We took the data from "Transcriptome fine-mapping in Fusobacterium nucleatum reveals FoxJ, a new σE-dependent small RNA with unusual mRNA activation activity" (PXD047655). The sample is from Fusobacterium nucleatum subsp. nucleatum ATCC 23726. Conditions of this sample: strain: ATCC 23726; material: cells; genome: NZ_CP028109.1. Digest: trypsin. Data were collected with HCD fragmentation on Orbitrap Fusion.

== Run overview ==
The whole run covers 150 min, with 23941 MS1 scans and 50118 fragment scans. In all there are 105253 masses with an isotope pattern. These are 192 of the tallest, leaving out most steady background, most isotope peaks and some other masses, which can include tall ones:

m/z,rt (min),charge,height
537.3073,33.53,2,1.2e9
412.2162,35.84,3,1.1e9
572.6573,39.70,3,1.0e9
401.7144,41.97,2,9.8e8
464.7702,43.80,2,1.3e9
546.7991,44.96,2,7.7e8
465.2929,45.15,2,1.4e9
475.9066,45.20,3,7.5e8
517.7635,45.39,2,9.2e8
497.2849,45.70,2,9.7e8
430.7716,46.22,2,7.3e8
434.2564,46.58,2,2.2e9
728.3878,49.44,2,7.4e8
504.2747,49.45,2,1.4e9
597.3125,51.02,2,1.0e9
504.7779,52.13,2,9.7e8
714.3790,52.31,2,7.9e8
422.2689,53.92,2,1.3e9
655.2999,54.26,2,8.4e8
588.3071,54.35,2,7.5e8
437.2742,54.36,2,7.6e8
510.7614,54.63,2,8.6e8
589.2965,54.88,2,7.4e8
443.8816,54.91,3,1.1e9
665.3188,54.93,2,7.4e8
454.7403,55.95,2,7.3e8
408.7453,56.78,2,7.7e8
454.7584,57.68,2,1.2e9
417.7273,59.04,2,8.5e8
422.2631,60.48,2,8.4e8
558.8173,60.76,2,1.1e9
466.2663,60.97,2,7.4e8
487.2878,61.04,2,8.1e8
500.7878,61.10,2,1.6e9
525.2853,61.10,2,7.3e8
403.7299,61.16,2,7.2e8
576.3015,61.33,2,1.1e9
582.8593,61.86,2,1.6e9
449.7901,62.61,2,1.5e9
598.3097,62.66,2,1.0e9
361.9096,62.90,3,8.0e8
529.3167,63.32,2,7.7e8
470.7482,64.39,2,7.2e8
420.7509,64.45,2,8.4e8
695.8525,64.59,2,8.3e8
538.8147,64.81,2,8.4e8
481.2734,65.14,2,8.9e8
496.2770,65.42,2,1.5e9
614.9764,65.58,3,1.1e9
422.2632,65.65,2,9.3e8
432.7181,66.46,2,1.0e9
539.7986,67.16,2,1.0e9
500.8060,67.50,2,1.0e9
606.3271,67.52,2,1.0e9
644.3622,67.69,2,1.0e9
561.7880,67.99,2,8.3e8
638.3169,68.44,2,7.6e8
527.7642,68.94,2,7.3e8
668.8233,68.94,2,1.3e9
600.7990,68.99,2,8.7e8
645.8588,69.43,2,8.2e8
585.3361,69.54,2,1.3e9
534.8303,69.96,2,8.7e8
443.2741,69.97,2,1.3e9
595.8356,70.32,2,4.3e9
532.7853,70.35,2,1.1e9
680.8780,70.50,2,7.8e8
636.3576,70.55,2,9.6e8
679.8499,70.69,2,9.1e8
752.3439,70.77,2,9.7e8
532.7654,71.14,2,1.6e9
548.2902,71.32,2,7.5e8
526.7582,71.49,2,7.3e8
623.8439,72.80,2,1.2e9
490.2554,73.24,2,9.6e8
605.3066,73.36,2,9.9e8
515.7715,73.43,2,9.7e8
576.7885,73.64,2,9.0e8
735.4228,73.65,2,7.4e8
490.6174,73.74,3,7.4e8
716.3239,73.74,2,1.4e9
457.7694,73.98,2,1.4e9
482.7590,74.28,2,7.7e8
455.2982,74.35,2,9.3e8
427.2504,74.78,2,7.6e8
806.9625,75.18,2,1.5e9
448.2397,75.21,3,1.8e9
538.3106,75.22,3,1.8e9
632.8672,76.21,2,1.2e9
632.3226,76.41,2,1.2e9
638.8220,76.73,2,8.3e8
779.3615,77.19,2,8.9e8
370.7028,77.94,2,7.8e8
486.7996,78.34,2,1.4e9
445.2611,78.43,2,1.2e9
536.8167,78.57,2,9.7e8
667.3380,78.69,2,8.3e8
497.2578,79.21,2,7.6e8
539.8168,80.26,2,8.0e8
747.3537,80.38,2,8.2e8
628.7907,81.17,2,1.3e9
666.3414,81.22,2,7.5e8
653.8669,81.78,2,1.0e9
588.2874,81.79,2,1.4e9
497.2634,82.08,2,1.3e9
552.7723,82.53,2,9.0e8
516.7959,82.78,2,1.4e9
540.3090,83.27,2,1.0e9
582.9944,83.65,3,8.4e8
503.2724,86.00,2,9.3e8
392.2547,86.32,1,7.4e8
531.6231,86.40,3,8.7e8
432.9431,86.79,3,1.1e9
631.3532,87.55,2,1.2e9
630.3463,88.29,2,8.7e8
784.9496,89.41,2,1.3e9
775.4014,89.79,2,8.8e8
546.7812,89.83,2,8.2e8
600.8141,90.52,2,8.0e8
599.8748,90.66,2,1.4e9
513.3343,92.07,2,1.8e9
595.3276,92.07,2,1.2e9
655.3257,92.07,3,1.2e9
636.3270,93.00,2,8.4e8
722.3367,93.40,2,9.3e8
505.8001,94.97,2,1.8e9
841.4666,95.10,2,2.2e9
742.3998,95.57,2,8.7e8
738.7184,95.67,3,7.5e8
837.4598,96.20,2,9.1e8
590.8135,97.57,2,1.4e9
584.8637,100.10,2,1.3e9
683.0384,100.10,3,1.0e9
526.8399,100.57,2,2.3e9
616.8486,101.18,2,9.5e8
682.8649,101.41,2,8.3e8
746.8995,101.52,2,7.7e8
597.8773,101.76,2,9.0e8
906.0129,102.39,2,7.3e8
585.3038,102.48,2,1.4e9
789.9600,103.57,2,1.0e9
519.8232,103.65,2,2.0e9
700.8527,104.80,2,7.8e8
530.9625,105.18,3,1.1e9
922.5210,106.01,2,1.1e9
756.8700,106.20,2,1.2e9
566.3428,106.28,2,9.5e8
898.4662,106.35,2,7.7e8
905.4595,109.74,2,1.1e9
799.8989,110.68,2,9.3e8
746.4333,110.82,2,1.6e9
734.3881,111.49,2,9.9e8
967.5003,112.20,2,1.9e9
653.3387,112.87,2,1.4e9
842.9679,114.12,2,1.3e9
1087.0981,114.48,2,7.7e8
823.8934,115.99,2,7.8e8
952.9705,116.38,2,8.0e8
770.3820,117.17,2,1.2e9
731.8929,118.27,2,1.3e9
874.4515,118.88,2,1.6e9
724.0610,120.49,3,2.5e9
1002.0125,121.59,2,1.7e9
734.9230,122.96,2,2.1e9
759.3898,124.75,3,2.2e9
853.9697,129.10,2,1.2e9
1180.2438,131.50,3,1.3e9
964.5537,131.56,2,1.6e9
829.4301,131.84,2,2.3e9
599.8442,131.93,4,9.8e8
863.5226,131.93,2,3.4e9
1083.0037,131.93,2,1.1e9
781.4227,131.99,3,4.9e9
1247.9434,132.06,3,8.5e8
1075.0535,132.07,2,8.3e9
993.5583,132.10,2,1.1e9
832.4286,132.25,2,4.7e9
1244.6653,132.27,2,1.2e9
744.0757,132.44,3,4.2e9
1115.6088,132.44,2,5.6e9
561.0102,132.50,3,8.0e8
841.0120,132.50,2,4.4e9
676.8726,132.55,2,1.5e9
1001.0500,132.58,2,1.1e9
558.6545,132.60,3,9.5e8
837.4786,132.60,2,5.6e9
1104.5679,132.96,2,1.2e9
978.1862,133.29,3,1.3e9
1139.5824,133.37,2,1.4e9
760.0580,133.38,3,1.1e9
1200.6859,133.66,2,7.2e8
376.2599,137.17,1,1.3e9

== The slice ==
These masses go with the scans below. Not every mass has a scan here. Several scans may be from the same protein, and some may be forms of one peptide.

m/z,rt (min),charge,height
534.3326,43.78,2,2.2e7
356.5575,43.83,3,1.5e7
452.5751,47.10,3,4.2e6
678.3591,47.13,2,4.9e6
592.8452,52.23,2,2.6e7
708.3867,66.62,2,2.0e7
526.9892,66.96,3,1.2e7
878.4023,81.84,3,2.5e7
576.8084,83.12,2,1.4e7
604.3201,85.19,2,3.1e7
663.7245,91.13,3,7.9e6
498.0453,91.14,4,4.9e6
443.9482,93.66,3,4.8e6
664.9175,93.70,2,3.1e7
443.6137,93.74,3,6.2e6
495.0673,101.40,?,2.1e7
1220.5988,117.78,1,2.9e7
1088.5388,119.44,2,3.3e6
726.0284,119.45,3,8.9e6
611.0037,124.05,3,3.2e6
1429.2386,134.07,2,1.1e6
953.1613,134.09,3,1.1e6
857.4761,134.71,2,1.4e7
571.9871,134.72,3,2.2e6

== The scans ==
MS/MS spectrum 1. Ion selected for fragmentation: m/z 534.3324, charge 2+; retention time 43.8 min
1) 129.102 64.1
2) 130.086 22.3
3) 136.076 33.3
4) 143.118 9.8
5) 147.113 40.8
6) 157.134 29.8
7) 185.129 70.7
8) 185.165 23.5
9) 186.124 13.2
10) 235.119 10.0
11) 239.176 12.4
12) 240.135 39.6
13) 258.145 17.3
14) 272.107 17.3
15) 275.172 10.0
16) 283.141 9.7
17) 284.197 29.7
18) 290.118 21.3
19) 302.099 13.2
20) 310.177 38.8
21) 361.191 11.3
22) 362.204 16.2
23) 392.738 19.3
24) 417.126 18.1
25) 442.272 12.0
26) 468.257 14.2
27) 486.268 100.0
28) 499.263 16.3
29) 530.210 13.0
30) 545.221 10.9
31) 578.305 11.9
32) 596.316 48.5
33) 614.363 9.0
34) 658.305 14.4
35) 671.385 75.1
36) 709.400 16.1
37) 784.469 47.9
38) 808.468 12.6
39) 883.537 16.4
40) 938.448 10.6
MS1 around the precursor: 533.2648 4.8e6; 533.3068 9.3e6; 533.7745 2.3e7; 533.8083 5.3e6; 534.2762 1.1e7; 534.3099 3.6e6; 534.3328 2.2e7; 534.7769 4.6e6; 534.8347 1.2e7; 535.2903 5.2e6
Candidates: {"LAVIGKPNAGK": "99%"}
From: GTPase Der (der, Q8RGV7)
Ions assigned: 129.102 y1-H2O; 130.086 y1-NH3; 147.113 y1; 157.134 a2; 185.129 b2; 186.124 y2-H2O; 258.145 y3-NH3; 275.172 y3; 283.141 internal-PNA; 284.197 b3; 392.738 y8 2+; 442.272 y9 2+; 486.268 y5; 614.363 y6; 671.385 y7; 784.469 y8; 883.537 y9
Probably co-isolated: GTVVLPHGTGK, 2+, precursor 533.31. Ions: 362.204 y4; 499.263 y5; 596.316 y6; 709.400 y7; 808.468 y8

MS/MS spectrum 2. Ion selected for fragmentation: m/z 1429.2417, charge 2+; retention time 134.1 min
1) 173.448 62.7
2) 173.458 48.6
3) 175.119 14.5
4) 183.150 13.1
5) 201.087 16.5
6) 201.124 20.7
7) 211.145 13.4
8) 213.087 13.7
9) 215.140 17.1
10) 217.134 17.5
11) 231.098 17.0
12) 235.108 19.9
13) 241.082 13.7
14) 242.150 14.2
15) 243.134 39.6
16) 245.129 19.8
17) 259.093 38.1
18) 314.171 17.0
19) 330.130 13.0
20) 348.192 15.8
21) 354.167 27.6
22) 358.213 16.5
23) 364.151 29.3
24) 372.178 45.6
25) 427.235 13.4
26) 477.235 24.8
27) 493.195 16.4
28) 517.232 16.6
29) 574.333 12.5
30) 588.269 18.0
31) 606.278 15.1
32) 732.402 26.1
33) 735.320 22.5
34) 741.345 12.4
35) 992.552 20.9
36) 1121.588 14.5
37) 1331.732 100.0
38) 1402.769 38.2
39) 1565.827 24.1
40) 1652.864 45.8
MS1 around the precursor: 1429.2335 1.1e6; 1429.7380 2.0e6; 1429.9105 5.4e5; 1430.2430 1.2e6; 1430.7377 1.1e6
Candidates: {"EELYAELPFLSYAPIEFISALTGQR": "99%"}
From: a variant or close relative of GTPase Der (der, Q8RGV7)
Ions assigned: 175.119 y1; 183.150 internal-LP-CO; 201.087 internal-AE; 201.124 internal-LS; 211.145 internal-LP; 215.140 internal-LT; 217.134 internal-PF-CO; 231.098 a2; 235.108 internal-YA; 241.082 b2-H2O; 243.134 internal-EL; 245.129 internal-PF; 259.093 b2; 314.171 internal-AEL; 348.192 internal-LYA; 354.167 b3-H2O; 358.213 internal-LPF; 364.151 internal-YAE; 372.178 b3; 477.235 internal-ELYA; 517.232 b4-H2O; 574.333 y5; 588.269 b5-H2O; 606.278 b5; 732.402 y7; 735.320 b6; 992.552 y9; 1121.588 y10; 1331.732 y12; 1402.769 y13; 1565.827 y14; 1652.864 y15

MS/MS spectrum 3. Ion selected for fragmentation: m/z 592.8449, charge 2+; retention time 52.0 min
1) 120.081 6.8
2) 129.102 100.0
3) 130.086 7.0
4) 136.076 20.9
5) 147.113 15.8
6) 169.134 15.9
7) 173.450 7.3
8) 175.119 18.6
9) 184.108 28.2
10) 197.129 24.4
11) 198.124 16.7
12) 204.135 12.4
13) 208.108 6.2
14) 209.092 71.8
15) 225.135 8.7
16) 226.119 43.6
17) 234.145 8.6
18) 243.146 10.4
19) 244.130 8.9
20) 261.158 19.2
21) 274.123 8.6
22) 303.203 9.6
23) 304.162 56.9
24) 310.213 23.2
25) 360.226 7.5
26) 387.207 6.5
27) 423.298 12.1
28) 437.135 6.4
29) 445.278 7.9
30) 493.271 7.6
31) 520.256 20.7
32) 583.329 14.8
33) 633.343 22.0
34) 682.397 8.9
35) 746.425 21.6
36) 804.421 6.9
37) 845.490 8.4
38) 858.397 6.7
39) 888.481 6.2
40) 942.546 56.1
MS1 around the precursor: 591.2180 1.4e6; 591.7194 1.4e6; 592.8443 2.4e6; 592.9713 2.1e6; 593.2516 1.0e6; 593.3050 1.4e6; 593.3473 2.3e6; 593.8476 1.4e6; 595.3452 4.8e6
Candidates: {"NKPVILC(+57.02)VNK": "99%"}
From: GTPase Der (der, Q8RGV7)
Ions assigned: 129.102 y1-H2O; 130.086 y1-NH3; 147.113 y1; 225.135 b2-H2O; 226.119 b2-NH3; 243.146 b2; 244.130 y2-NH3; 261.158 y2; 310.213 internal-PVI; 360.226 y3; 387.207 internal-ILC(+57.02); 423.298 internal-PVIL; 520.256 y4; 583.329 internal-PVILC(+57.02); 633.343 y5; 682.397 internal-PVILC(+57.02)V; 746.425 y6; 845.490 y7; 942.546 y8

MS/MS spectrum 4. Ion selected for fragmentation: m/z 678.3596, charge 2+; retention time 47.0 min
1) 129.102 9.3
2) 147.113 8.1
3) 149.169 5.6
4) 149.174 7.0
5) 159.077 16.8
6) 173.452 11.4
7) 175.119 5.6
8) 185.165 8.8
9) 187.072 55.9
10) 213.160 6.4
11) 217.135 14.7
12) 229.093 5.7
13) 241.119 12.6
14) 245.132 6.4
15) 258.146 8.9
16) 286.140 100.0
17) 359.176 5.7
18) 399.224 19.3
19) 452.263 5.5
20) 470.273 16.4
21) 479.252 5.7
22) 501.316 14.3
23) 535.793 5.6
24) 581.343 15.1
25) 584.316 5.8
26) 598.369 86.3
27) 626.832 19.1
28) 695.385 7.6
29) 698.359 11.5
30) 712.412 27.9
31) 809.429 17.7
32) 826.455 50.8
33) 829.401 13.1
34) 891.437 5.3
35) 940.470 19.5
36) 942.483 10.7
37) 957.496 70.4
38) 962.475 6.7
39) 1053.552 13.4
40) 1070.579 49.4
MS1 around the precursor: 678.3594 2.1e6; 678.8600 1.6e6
Candidates: {"DAVLMNNPPTRK": "99%"}
From: GTPase Der (der, Q8RGV7)
Ions assigned: 129.102 y1-H2O; 147.113 y1; 159.077 a2; 185.165 internal-VL-CO; 187.072 b2; 213.160 internal-VL; 217.135 internal-LM-CO; 229.093 internal-NN; 245.132 internal-LM; 258.146 a3; 286.140 b3; 359.176 internal-LMN; 399.224 b4; 452.263 internal-PPTR; 479.252 y8 2+; 501.316 y4; 535.793 y9 2+; 581.343 y5-NH3; 598.369 y5; 695.385 y6-NH3; 712.412 y6; 809.429 y7-NH3; 826.455 y7; 940.470 y8-NH3; 957.496 y8; 1053.552 y9-NH3; 1070.579 y9

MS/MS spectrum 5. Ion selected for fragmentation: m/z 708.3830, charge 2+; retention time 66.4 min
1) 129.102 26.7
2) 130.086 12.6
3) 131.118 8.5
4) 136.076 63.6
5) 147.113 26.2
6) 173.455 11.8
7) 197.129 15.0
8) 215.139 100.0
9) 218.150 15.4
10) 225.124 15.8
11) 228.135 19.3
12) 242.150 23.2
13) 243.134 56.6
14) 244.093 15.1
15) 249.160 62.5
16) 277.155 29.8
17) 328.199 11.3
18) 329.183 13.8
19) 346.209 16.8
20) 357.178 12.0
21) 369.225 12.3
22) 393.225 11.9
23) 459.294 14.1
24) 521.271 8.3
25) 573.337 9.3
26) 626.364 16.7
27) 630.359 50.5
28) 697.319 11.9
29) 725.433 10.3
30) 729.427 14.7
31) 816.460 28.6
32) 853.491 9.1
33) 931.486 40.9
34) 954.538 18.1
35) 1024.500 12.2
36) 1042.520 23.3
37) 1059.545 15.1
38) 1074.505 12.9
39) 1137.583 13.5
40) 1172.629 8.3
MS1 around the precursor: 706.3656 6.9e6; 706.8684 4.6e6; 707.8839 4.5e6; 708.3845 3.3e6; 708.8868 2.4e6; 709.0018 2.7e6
Candidates: {"INYATQVSVAPPR": "99%"}
From: a variant or close relative of GTPase Der (der, Q8RGV7)
Ions assigned: 136.076 imm(Y); 228.135 b2; 369.225 y3; 626.364 y6; 725.433 y7; 853.491 y8; 954.538 y9

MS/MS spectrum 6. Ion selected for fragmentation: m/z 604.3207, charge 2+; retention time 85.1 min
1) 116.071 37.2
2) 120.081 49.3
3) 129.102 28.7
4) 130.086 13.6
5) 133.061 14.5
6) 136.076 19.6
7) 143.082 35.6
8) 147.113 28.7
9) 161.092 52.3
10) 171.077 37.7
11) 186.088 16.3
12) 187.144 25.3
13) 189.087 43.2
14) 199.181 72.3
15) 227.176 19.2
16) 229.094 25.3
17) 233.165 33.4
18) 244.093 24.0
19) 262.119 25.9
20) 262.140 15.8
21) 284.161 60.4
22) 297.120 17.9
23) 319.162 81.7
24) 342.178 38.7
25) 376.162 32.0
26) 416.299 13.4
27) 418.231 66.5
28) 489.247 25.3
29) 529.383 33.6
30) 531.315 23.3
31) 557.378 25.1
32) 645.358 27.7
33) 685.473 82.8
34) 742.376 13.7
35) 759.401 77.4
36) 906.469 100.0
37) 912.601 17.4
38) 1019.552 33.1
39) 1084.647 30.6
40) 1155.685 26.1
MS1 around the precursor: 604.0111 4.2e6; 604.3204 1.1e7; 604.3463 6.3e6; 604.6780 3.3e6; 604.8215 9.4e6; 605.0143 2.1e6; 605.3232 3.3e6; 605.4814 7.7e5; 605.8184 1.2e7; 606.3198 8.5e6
Candidates: {"STLFNNLVGDK": "99%"}
From: GTPase Der (der, Q8RGV7)
Ions assigned: 120.081 imm(F); 129.102 y1-H2O; 130.086 y1-NH3; 147.113 y1; 161.092 a2; 171.077 b2-H2O; 189.087 b2; 229.094 internal-NN; 262.119 internal-FN; 262.140 y2; 284.161 b3-H2O; 319.162 y3; 342.178 internal-NNL; 376.162 internal-FNN; 418.231 y4; 489.247 internal-LFNN; 531.315 y5; 645.358 y6; 742.376 y7-NH3; 759.401 y7; 906.469 y8; 1019.552 y9

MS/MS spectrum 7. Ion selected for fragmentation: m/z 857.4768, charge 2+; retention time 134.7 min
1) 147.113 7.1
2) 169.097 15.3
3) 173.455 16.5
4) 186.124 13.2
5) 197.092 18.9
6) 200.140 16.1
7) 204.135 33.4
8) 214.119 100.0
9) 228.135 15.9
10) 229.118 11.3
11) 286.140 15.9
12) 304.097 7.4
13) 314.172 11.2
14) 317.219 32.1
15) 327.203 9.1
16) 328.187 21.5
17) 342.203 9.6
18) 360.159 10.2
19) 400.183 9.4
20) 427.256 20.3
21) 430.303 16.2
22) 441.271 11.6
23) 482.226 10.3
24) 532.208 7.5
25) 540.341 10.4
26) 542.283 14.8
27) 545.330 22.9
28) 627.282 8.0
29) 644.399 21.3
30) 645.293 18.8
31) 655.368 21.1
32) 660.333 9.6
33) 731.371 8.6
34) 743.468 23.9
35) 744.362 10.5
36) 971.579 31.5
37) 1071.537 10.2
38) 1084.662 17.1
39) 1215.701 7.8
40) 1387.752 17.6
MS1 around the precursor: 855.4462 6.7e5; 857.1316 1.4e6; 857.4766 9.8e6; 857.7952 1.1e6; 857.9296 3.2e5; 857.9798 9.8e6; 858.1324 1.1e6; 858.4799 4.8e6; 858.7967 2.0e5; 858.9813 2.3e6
Candidates: {"VNLGDMLDIVVDIIGK": "99%"}
From: GTPase Der (der, Q8RGV7)
Ions assigned: 147.113 y1; 186.124 a2; 197.092 b2-NH3; 200.140 internal-NL-CO; 204.135 y2; 214.119 b2; 228.135 internal-NL; 229.118 internal-LD; 286.140 internal-LGD; 304.097 internal-GDM; 314.172 internal-VVD; 317.219 y3; 327.203 b3; 328.187 internal-DIV; 342.203 internal-LDI; 360.159 internal-DML; 400.183 internal-NLGD; 427.256 internal-DIVV; 430.303 y4; 441.271 internal-LDIV; 482.226 b5-NH3; 545.330 y5; 644.399 y6; 743.468 y7; 971.579 y9; 1084.662 y10; 1215.701 y11; 1387.752 y13

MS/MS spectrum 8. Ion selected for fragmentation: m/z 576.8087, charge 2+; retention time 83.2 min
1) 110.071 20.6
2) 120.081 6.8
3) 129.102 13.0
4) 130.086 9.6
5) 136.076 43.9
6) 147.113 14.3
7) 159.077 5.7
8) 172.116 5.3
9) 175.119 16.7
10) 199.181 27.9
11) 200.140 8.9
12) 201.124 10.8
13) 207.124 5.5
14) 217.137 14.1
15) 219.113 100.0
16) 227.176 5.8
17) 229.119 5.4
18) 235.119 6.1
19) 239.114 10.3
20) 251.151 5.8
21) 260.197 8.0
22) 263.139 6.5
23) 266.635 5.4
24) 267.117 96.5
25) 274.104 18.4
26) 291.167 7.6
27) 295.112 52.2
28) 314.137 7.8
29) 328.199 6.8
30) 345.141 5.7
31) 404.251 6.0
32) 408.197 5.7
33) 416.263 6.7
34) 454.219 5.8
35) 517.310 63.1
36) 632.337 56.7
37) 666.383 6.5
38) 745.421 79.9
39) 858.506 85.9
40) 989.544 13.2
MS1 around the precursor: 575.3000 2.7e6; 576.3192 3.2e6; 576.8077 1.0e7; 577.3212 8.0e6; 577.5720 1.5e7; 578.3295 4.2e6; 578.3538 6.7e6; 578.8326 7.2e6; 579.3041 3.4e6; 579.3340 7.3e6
Candidates: {"YMIIDTAGIR": "99%"}
From: GTPase Der (der, Q8RGV7)
Ions assigned: 136.076 imm(Y); 175.119 y1; 199.181 internal-II-CO; 201.124 internal-ID-CO; 227.176 internal-II; 229.119 internal-ID; 267.117 a2; 295.112 b2; 328.199 y3-NH3; 345.141 internal-DTAG; 408.197 b3; 416.263 y4; 517.310 y5; 632.337 y6; 745.421 y7; 858.506 y8; 989.544 y9

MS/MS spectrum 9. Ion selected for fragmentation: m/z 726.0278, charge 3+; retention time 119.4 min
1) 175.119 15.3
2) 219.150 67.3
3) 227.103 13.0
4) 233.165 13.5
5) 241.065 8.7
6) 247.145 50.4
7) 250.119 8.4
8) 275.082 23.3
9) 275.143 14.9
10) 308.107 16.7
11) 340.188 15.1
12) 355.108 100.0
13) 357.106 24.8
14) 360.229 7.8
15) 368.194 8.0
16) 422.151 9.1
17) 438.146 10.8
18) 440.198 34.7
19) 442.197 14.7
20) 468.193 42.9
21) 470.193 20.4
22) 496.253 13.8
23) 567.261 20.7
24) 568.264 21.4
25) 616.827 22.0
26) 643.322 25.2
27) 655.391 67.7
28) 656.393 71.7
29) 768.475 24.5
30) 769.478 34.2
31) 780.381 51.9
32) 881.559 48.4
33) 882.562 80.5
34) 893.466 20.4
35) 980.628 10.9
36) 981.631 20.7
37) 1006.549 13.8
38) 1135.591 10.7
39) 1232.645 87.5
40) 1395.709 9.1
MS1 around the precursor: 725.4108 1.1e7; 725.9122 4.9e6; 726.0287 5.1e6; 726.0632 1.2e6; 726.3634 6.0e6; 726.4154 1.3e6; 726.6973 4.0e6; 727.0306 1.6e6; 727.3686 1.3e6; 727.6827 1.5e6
Candidates: {"FVLFC(+57.02)NYPELIHFSYAR": "99%"}
From: GTPase Der (der, Q8RGV7)
Ions assigned: 175.119 y1; 219.150 a2; 247.145 b2; 340.188 internal-PEL; 360.229 b3; 422.151 internal-FC(+57.02)N; 438.146 internal-C(+57.02)NY; 496.253 y4; 616.827 y10 2+; 643.322 y5; 780.381 y6; 893.466 y7; 1006.549 y8; 1135.591 y9; 1232.645 y10; 1395.709 y11

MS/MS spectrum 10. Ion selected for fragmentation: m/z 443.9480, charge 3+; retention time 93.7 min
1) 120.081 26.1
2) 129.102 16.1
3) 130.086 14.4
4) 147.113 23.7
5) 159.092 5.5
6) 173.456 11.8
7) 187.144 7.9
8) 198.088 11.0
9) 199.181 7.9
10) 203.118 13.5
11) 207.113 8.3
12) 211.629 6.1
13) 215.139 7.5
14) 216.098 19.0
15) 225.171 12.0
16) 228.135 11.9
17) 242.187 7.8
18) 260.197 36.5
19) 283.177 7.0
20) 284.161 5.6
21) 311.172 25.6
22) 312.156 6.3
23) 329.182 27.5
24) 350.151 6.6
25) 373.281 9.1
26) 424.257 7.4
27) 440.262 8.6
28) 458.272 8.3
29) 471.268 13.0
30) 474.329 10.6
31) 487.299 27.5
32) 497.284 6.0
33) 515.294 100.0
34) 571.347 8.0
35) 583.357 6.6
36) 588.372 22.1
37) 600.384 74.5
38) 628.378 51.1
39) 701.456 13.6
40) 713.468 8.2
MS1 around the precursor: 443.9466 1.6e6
Candidates: {"RISTGLLNTILK at M+1": "99%"}
From: GTPase Der (der, Q8RGV7)
Ions assigned: 129.102 y1-H2O; 130.086 y1-NH3; 147.113 y1; 187.144 y3 2+; 198.088 internal-NT-H2O; 215.139 internal-TI; 216.098 internal-NT; 228.135 internal-LN; 242.187 y2-H2O; 260.197 y2; 311.172 internal-LNT-H2O; 329.182 internal-LNT; 373.281 y3; 440.262 b4-H2O; 458.272 b4; 474.329 y4; 487.299 a5; 497.284 b5-H2O; 515.294 b5; 571.347 y5-NH3; 583.357 b11-NH3 2+; 588.372 y5; 600.384 a6; 628.378 b6; 701.456 y6

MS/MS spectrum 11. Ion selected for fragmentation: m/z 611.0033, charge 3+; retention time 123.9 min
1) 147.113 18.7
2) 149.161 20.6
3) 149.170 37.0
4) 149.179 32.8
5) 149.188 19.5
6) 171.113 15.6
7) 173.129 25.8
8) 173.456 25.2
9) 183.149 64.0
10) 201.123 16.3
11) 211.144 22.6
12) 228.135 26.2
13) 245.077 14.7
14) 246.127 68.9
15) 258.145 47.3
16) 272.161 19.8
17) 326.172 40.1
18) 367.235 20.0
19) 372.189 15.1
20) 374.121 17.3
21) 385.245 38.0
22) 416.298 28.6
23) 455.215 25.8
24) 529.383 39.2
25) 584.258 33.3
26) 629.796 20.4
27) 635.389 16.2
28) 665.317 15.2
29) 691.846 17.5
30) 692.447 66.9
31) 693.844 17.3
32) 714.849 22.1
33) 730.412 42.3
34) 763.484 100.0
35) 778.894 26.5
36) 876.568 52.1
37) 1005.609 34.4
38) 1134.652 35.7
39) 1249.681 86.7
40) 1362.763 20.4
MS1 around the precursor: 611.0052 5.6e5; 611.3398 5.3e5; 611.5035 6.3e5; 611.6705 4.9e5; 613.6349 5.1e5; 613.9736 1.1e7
Candidates: {"SGLNPLDEEIAYILRK": "99%"}
From: GTPase Der (der, Q8RGV7)
Ions assigned: 147.113 y1; 171.113 internal-GL; 183.149 internal-PL-CO; 211.144 internal-PL; 228.135 internal-LN; 245.077 internal-DE; 258.145 b3; 326.172 internal-PLD; 372.189 b4; 374.121 internal-DEE; 416.298 y3; 455.215 internal-PLDE; 529.383 y4; 584.258 internal-PLDEE; 692.447 y5; 730.412 y12 2+; 763.484 y6; 876.568 y7; 1005.609 y8; 1134.652 y9; 1249.681 y10; 1362.763 y11

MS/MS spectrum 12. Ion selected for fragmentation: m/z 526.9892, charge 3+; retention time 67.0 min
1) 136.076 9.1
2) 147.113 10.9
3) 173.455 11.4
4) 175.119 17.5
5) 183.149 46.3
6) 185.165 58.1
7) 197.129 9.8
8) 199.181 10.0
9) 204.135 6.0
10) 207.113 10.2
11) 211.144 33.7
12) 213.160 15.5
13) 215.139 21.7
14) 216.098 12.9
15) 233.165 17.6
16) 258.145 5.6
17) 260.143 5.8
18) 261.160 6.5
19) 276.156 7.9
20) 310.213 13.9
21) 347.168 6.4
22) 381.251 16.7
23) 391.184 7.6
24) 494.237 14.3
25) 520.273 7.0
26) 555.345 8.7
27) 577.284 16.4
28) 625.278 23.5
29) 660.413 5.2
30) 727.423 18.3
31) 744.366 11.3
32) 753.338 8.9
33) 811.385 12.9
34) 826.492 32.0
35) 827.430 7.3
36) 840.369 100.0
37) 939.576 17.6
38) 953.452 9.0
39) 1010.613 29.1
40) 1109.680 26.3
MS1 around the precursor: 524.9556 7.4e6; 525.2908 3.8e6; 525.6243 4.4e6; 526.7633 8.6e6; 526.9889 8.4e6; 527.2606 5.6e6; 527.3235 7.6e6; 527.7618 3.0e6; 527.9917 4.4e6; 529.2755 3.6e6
Candidates: {"MKPIVAIVGRPNVGK": "99%"}
From: a variant or close relative of GTPase Der (der, Q8RGV7)
Ions assigned: 147.113 y1; 204.135 y2; 260.143 b2; 310.213 internal-PIV; 381.251 internal-PIVA; 555.345 y11 2+; 660.413 y13 2+; 727.423 y7; 826.492 y8; 939.576 y9; 1010.613 y10; 1109.680 y11
Probably co-isolated: VISQMFGDR, 2+, precursor 526.76. Ions: 175.119 y1; 213.160 b2; 347.168 y3; 494.237 y4; 625.278 y5; 753.338 y6; 840.369 y7; 953.452 y8

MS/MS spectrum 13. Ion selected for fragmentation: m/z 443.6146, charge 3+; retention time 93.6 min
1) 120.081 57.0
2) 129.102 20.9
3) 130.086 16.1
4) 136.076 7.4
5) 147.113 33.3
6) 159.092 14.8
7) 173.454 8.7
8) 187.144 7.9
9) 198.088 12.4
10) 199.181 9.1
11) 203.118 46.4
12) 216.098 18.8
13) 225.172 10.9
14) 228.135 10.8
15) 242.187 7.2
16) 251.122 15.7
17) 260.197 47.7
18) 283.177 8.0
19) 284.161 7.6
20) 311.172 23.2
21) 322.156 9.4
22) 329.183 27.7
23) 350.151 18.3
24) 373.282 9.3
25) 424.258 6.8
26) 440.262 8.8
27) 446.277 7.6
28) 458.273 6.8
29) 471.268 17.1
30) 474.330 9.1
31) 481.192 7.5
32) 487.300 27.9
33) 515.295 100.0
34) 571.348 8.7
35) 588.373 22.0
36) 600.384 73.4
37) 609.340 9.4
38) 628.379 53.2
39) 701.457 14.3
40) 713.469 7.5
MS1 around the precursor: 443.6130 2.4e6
Candidates: {"RISTGLLNTILK": "99%"}
From: GTPase Der (der, Q8RGV7)
Ions assigned: 129.102 y1-H2O; 130.086 y1-NH3; 147.113 y1; 187.144 y3 2+; 198.088 internal-NT-H2O; 216.098 internal-NT; 228.135 internal-LN; 242.187 y2-H2O; 260.197 y2; 311.172 internal-LNT-H2O; 329.183 internal-LNT; 373.282 y3; 440.262 b4-H2O; 458.273 b4; 474.330 y4; 487.300 a5; 515.295 b5; 571.348 y5-NH3; 588.373 y5; 600.384 a6; 628.379 b6; 701.457 y6

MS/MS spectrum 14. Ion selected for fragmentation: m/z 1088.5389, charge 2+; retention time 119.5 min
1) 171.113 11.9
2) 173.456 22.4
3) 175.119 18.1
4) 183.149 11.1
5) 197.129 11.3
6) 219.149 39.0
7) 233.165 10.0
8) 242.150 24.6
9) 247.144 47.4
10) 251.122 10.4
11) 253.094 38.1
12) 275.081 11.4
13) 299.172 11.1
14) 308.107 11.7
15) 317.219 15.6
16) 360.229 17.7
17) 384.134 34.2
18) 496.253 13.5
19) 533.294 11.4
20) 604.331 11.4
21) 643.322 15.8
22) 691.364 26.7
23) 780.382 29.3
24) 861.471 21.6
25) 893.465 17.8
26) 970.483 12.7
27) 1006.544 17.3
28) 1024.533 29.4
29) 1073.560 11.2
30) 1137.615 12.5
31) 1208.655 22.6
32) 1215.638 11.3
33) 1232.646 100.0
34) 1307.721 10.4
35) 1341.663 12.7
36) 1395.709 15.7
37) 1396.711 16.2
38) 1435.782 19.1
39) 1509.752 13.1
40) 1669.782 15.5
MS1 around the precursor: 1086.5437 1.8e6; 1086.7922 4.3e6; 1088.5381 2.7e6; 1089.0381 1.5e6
The same neutral mass as scan 9, in a different charge state and at about the same time. Recurring here: scan 9's y1, y4, y5, y6, y7, y8, y10 and y11.
Candidates: {"FVLFC(+57.02)NYPELIHFSYAR": "99%"}
From: GTPase Der (der, Q8RGV7)
Ions assigned: 175.119 y1; 219.149 a2; 247.144 b2; 275.081 internal-C(+57.02)N; 308.107 internal-FC(+57.02); 360.229 b3; 496.253 y4; 643.322 y5; 780.382 y6; 893.465 y7; 1006.544 y8; 1232.646 y10; 1395.709 y11; 1396.711 b11; 1509.752 y12; 1669.782 y13

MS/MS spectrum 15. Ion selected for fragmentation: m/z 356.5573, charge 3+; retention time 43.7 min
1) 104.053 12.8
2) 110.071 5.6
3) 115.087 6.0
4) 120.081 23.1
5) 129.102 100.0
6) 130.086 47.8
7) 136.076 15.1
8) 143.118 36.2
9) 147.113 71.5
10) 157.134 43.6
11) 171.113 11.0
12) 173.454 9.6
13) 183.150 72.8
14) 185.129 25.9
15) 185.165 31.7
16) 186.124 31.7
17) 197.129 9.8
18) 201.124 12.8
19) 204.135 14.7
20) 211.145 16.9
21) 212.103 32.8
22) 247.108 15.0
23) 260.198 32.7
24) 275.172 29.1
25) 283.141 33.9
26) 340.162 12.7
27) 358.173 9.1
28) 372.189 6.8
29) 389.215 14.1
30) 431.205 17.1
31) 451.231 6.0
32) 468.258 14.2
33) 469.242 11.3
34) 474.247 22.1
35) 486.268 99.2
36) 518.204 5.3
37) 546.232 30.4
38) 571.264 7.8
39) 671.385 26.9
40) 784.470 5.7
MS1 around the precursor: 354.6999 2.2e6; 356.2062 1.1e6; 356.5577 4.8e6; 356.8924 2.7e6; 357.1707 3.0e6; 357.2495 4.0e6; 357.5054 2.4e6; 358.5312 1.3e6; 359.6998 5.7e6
The same neutral mass as scan 1, at another charge and at about the same time. Recurring here: scan 1's b2, y1, y3, y5, y7 and y8.
Candidates: {"LAVIGKPNAGK": "99%"}
From: GTPase Der (der, Q8RGV7)
Ions assigned: 129.102 y1-H2O; 130.086 y1-NH3; 147.113 y1; 157.134 a2; 185.129 b2; 186.124 y2-H2O; 204.135 y2; 275.172 y3; 283.141 internal-PNA; 340.162 internal-PNAG; 372.189 y4-NH3; 389.215 y4; 469.242 y5-NH3; 486.268 y5; 671.385 y7; 784.470 y8

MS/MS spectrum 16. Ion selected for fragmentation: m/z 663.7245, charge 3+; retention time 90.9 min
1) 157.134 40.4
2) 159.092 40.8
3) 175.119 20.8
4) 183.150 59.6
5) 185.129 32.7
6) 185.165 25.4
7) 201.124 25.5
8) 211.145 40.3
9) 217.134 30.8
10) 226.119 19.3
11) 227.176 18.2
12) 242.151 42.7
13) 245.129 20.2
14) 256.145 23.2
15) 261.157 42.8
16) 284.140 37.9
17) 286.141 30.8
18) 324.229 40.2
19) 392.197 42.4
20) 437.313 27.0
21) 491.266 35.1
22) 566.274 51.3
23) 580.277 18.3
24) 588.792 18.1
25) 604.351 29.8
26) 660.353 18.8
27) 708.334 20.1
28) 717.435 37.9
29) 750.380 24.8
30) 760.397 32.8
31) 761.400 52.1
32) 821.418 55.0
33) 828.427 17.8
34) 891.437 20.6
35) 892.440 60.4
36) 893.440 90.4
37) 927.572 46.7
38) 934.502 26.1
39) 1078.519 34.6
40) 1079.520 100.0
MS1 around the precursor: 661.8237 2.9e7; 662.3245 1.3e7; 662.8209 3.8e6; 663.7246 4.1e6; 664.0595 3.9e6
Candidates: {"IAGIAHEELKPIIIVMNK": "99%"}
From: a variant or close relative of GTPase Der (der, Q8RGV7)
Ions assigned: 157.134 a2; 185.129 b2; 242.151 b3; 261.157 y2; 324.229 internal-PII; 392.197 y3; 437.313 internal-PIII; 491.266 y4; 604.351 y5; 717.435 y6; 821.418 b8; 927.572 y8; 934.502 b9

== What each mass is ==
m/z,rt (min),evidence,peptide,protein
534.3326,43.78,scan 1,LAVIGKPNAGK,der
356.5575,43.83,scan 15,LAVIGKPNAGK,der
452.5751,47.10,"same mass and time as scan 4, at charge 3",DAVLMNNPPTRK,der
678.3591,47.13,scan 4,DAVLMNNPPTRK,der
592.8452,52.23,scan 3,NKPVILC(+57.02)VNK,der
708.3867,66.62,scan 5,INYATQVSVAPPR,a variant or close relative of der
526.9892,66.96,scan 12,MKPIVAIVGRPNVGK,a variant or close relative of der
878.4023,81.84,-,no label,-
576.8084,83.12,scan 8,YMIIDTAGIR,der
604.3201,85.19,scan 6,STLFNNLVGDK,der
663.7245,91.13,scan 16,IAGIAHEELKPIIIVMNK,a variant or close relative of der
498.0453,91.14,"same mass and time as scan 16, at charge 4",IAGIAHEELKPIIIVMNK,a variant or close relative of der
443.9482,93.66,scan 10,RISTGLLNTILK at M+1,der
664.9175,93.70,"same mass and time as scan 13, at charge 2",RISTGLLNTILK,der
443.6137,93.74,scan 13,RISTGLLNTILK,der
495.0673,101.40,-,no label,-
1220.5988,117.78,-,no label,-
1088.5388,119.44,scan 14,FVLFC(+57.02)NYPELIHFSYAR,der
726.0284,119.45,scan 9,FVLFC(+57.02)NYPELIHFSYAR,der
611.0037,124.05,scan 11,SGLNPLDEEIAYILRK,der
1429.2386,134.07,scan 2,EELYAELPFLSYAPIEFISALTGQR,a variant or close relative of der
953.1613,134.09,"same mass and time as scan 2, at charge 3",EELYAELPFLSYAPIEFISALTGQR,a variant or close relative of der
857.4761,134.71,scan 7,VNLGDMLDIVVDIIGK,der
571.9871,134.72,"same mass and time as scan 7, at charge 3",VNLGDMLDIVVDIIGK,der

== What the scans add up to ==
- Scans 1, 2, 3, 4, 5, 6, 7, 8, 9, 10, 11, 12, 13, 14, 15 and 16: 13 peptides of GTPase Der (der, Q8RGV7) or of its close relatives.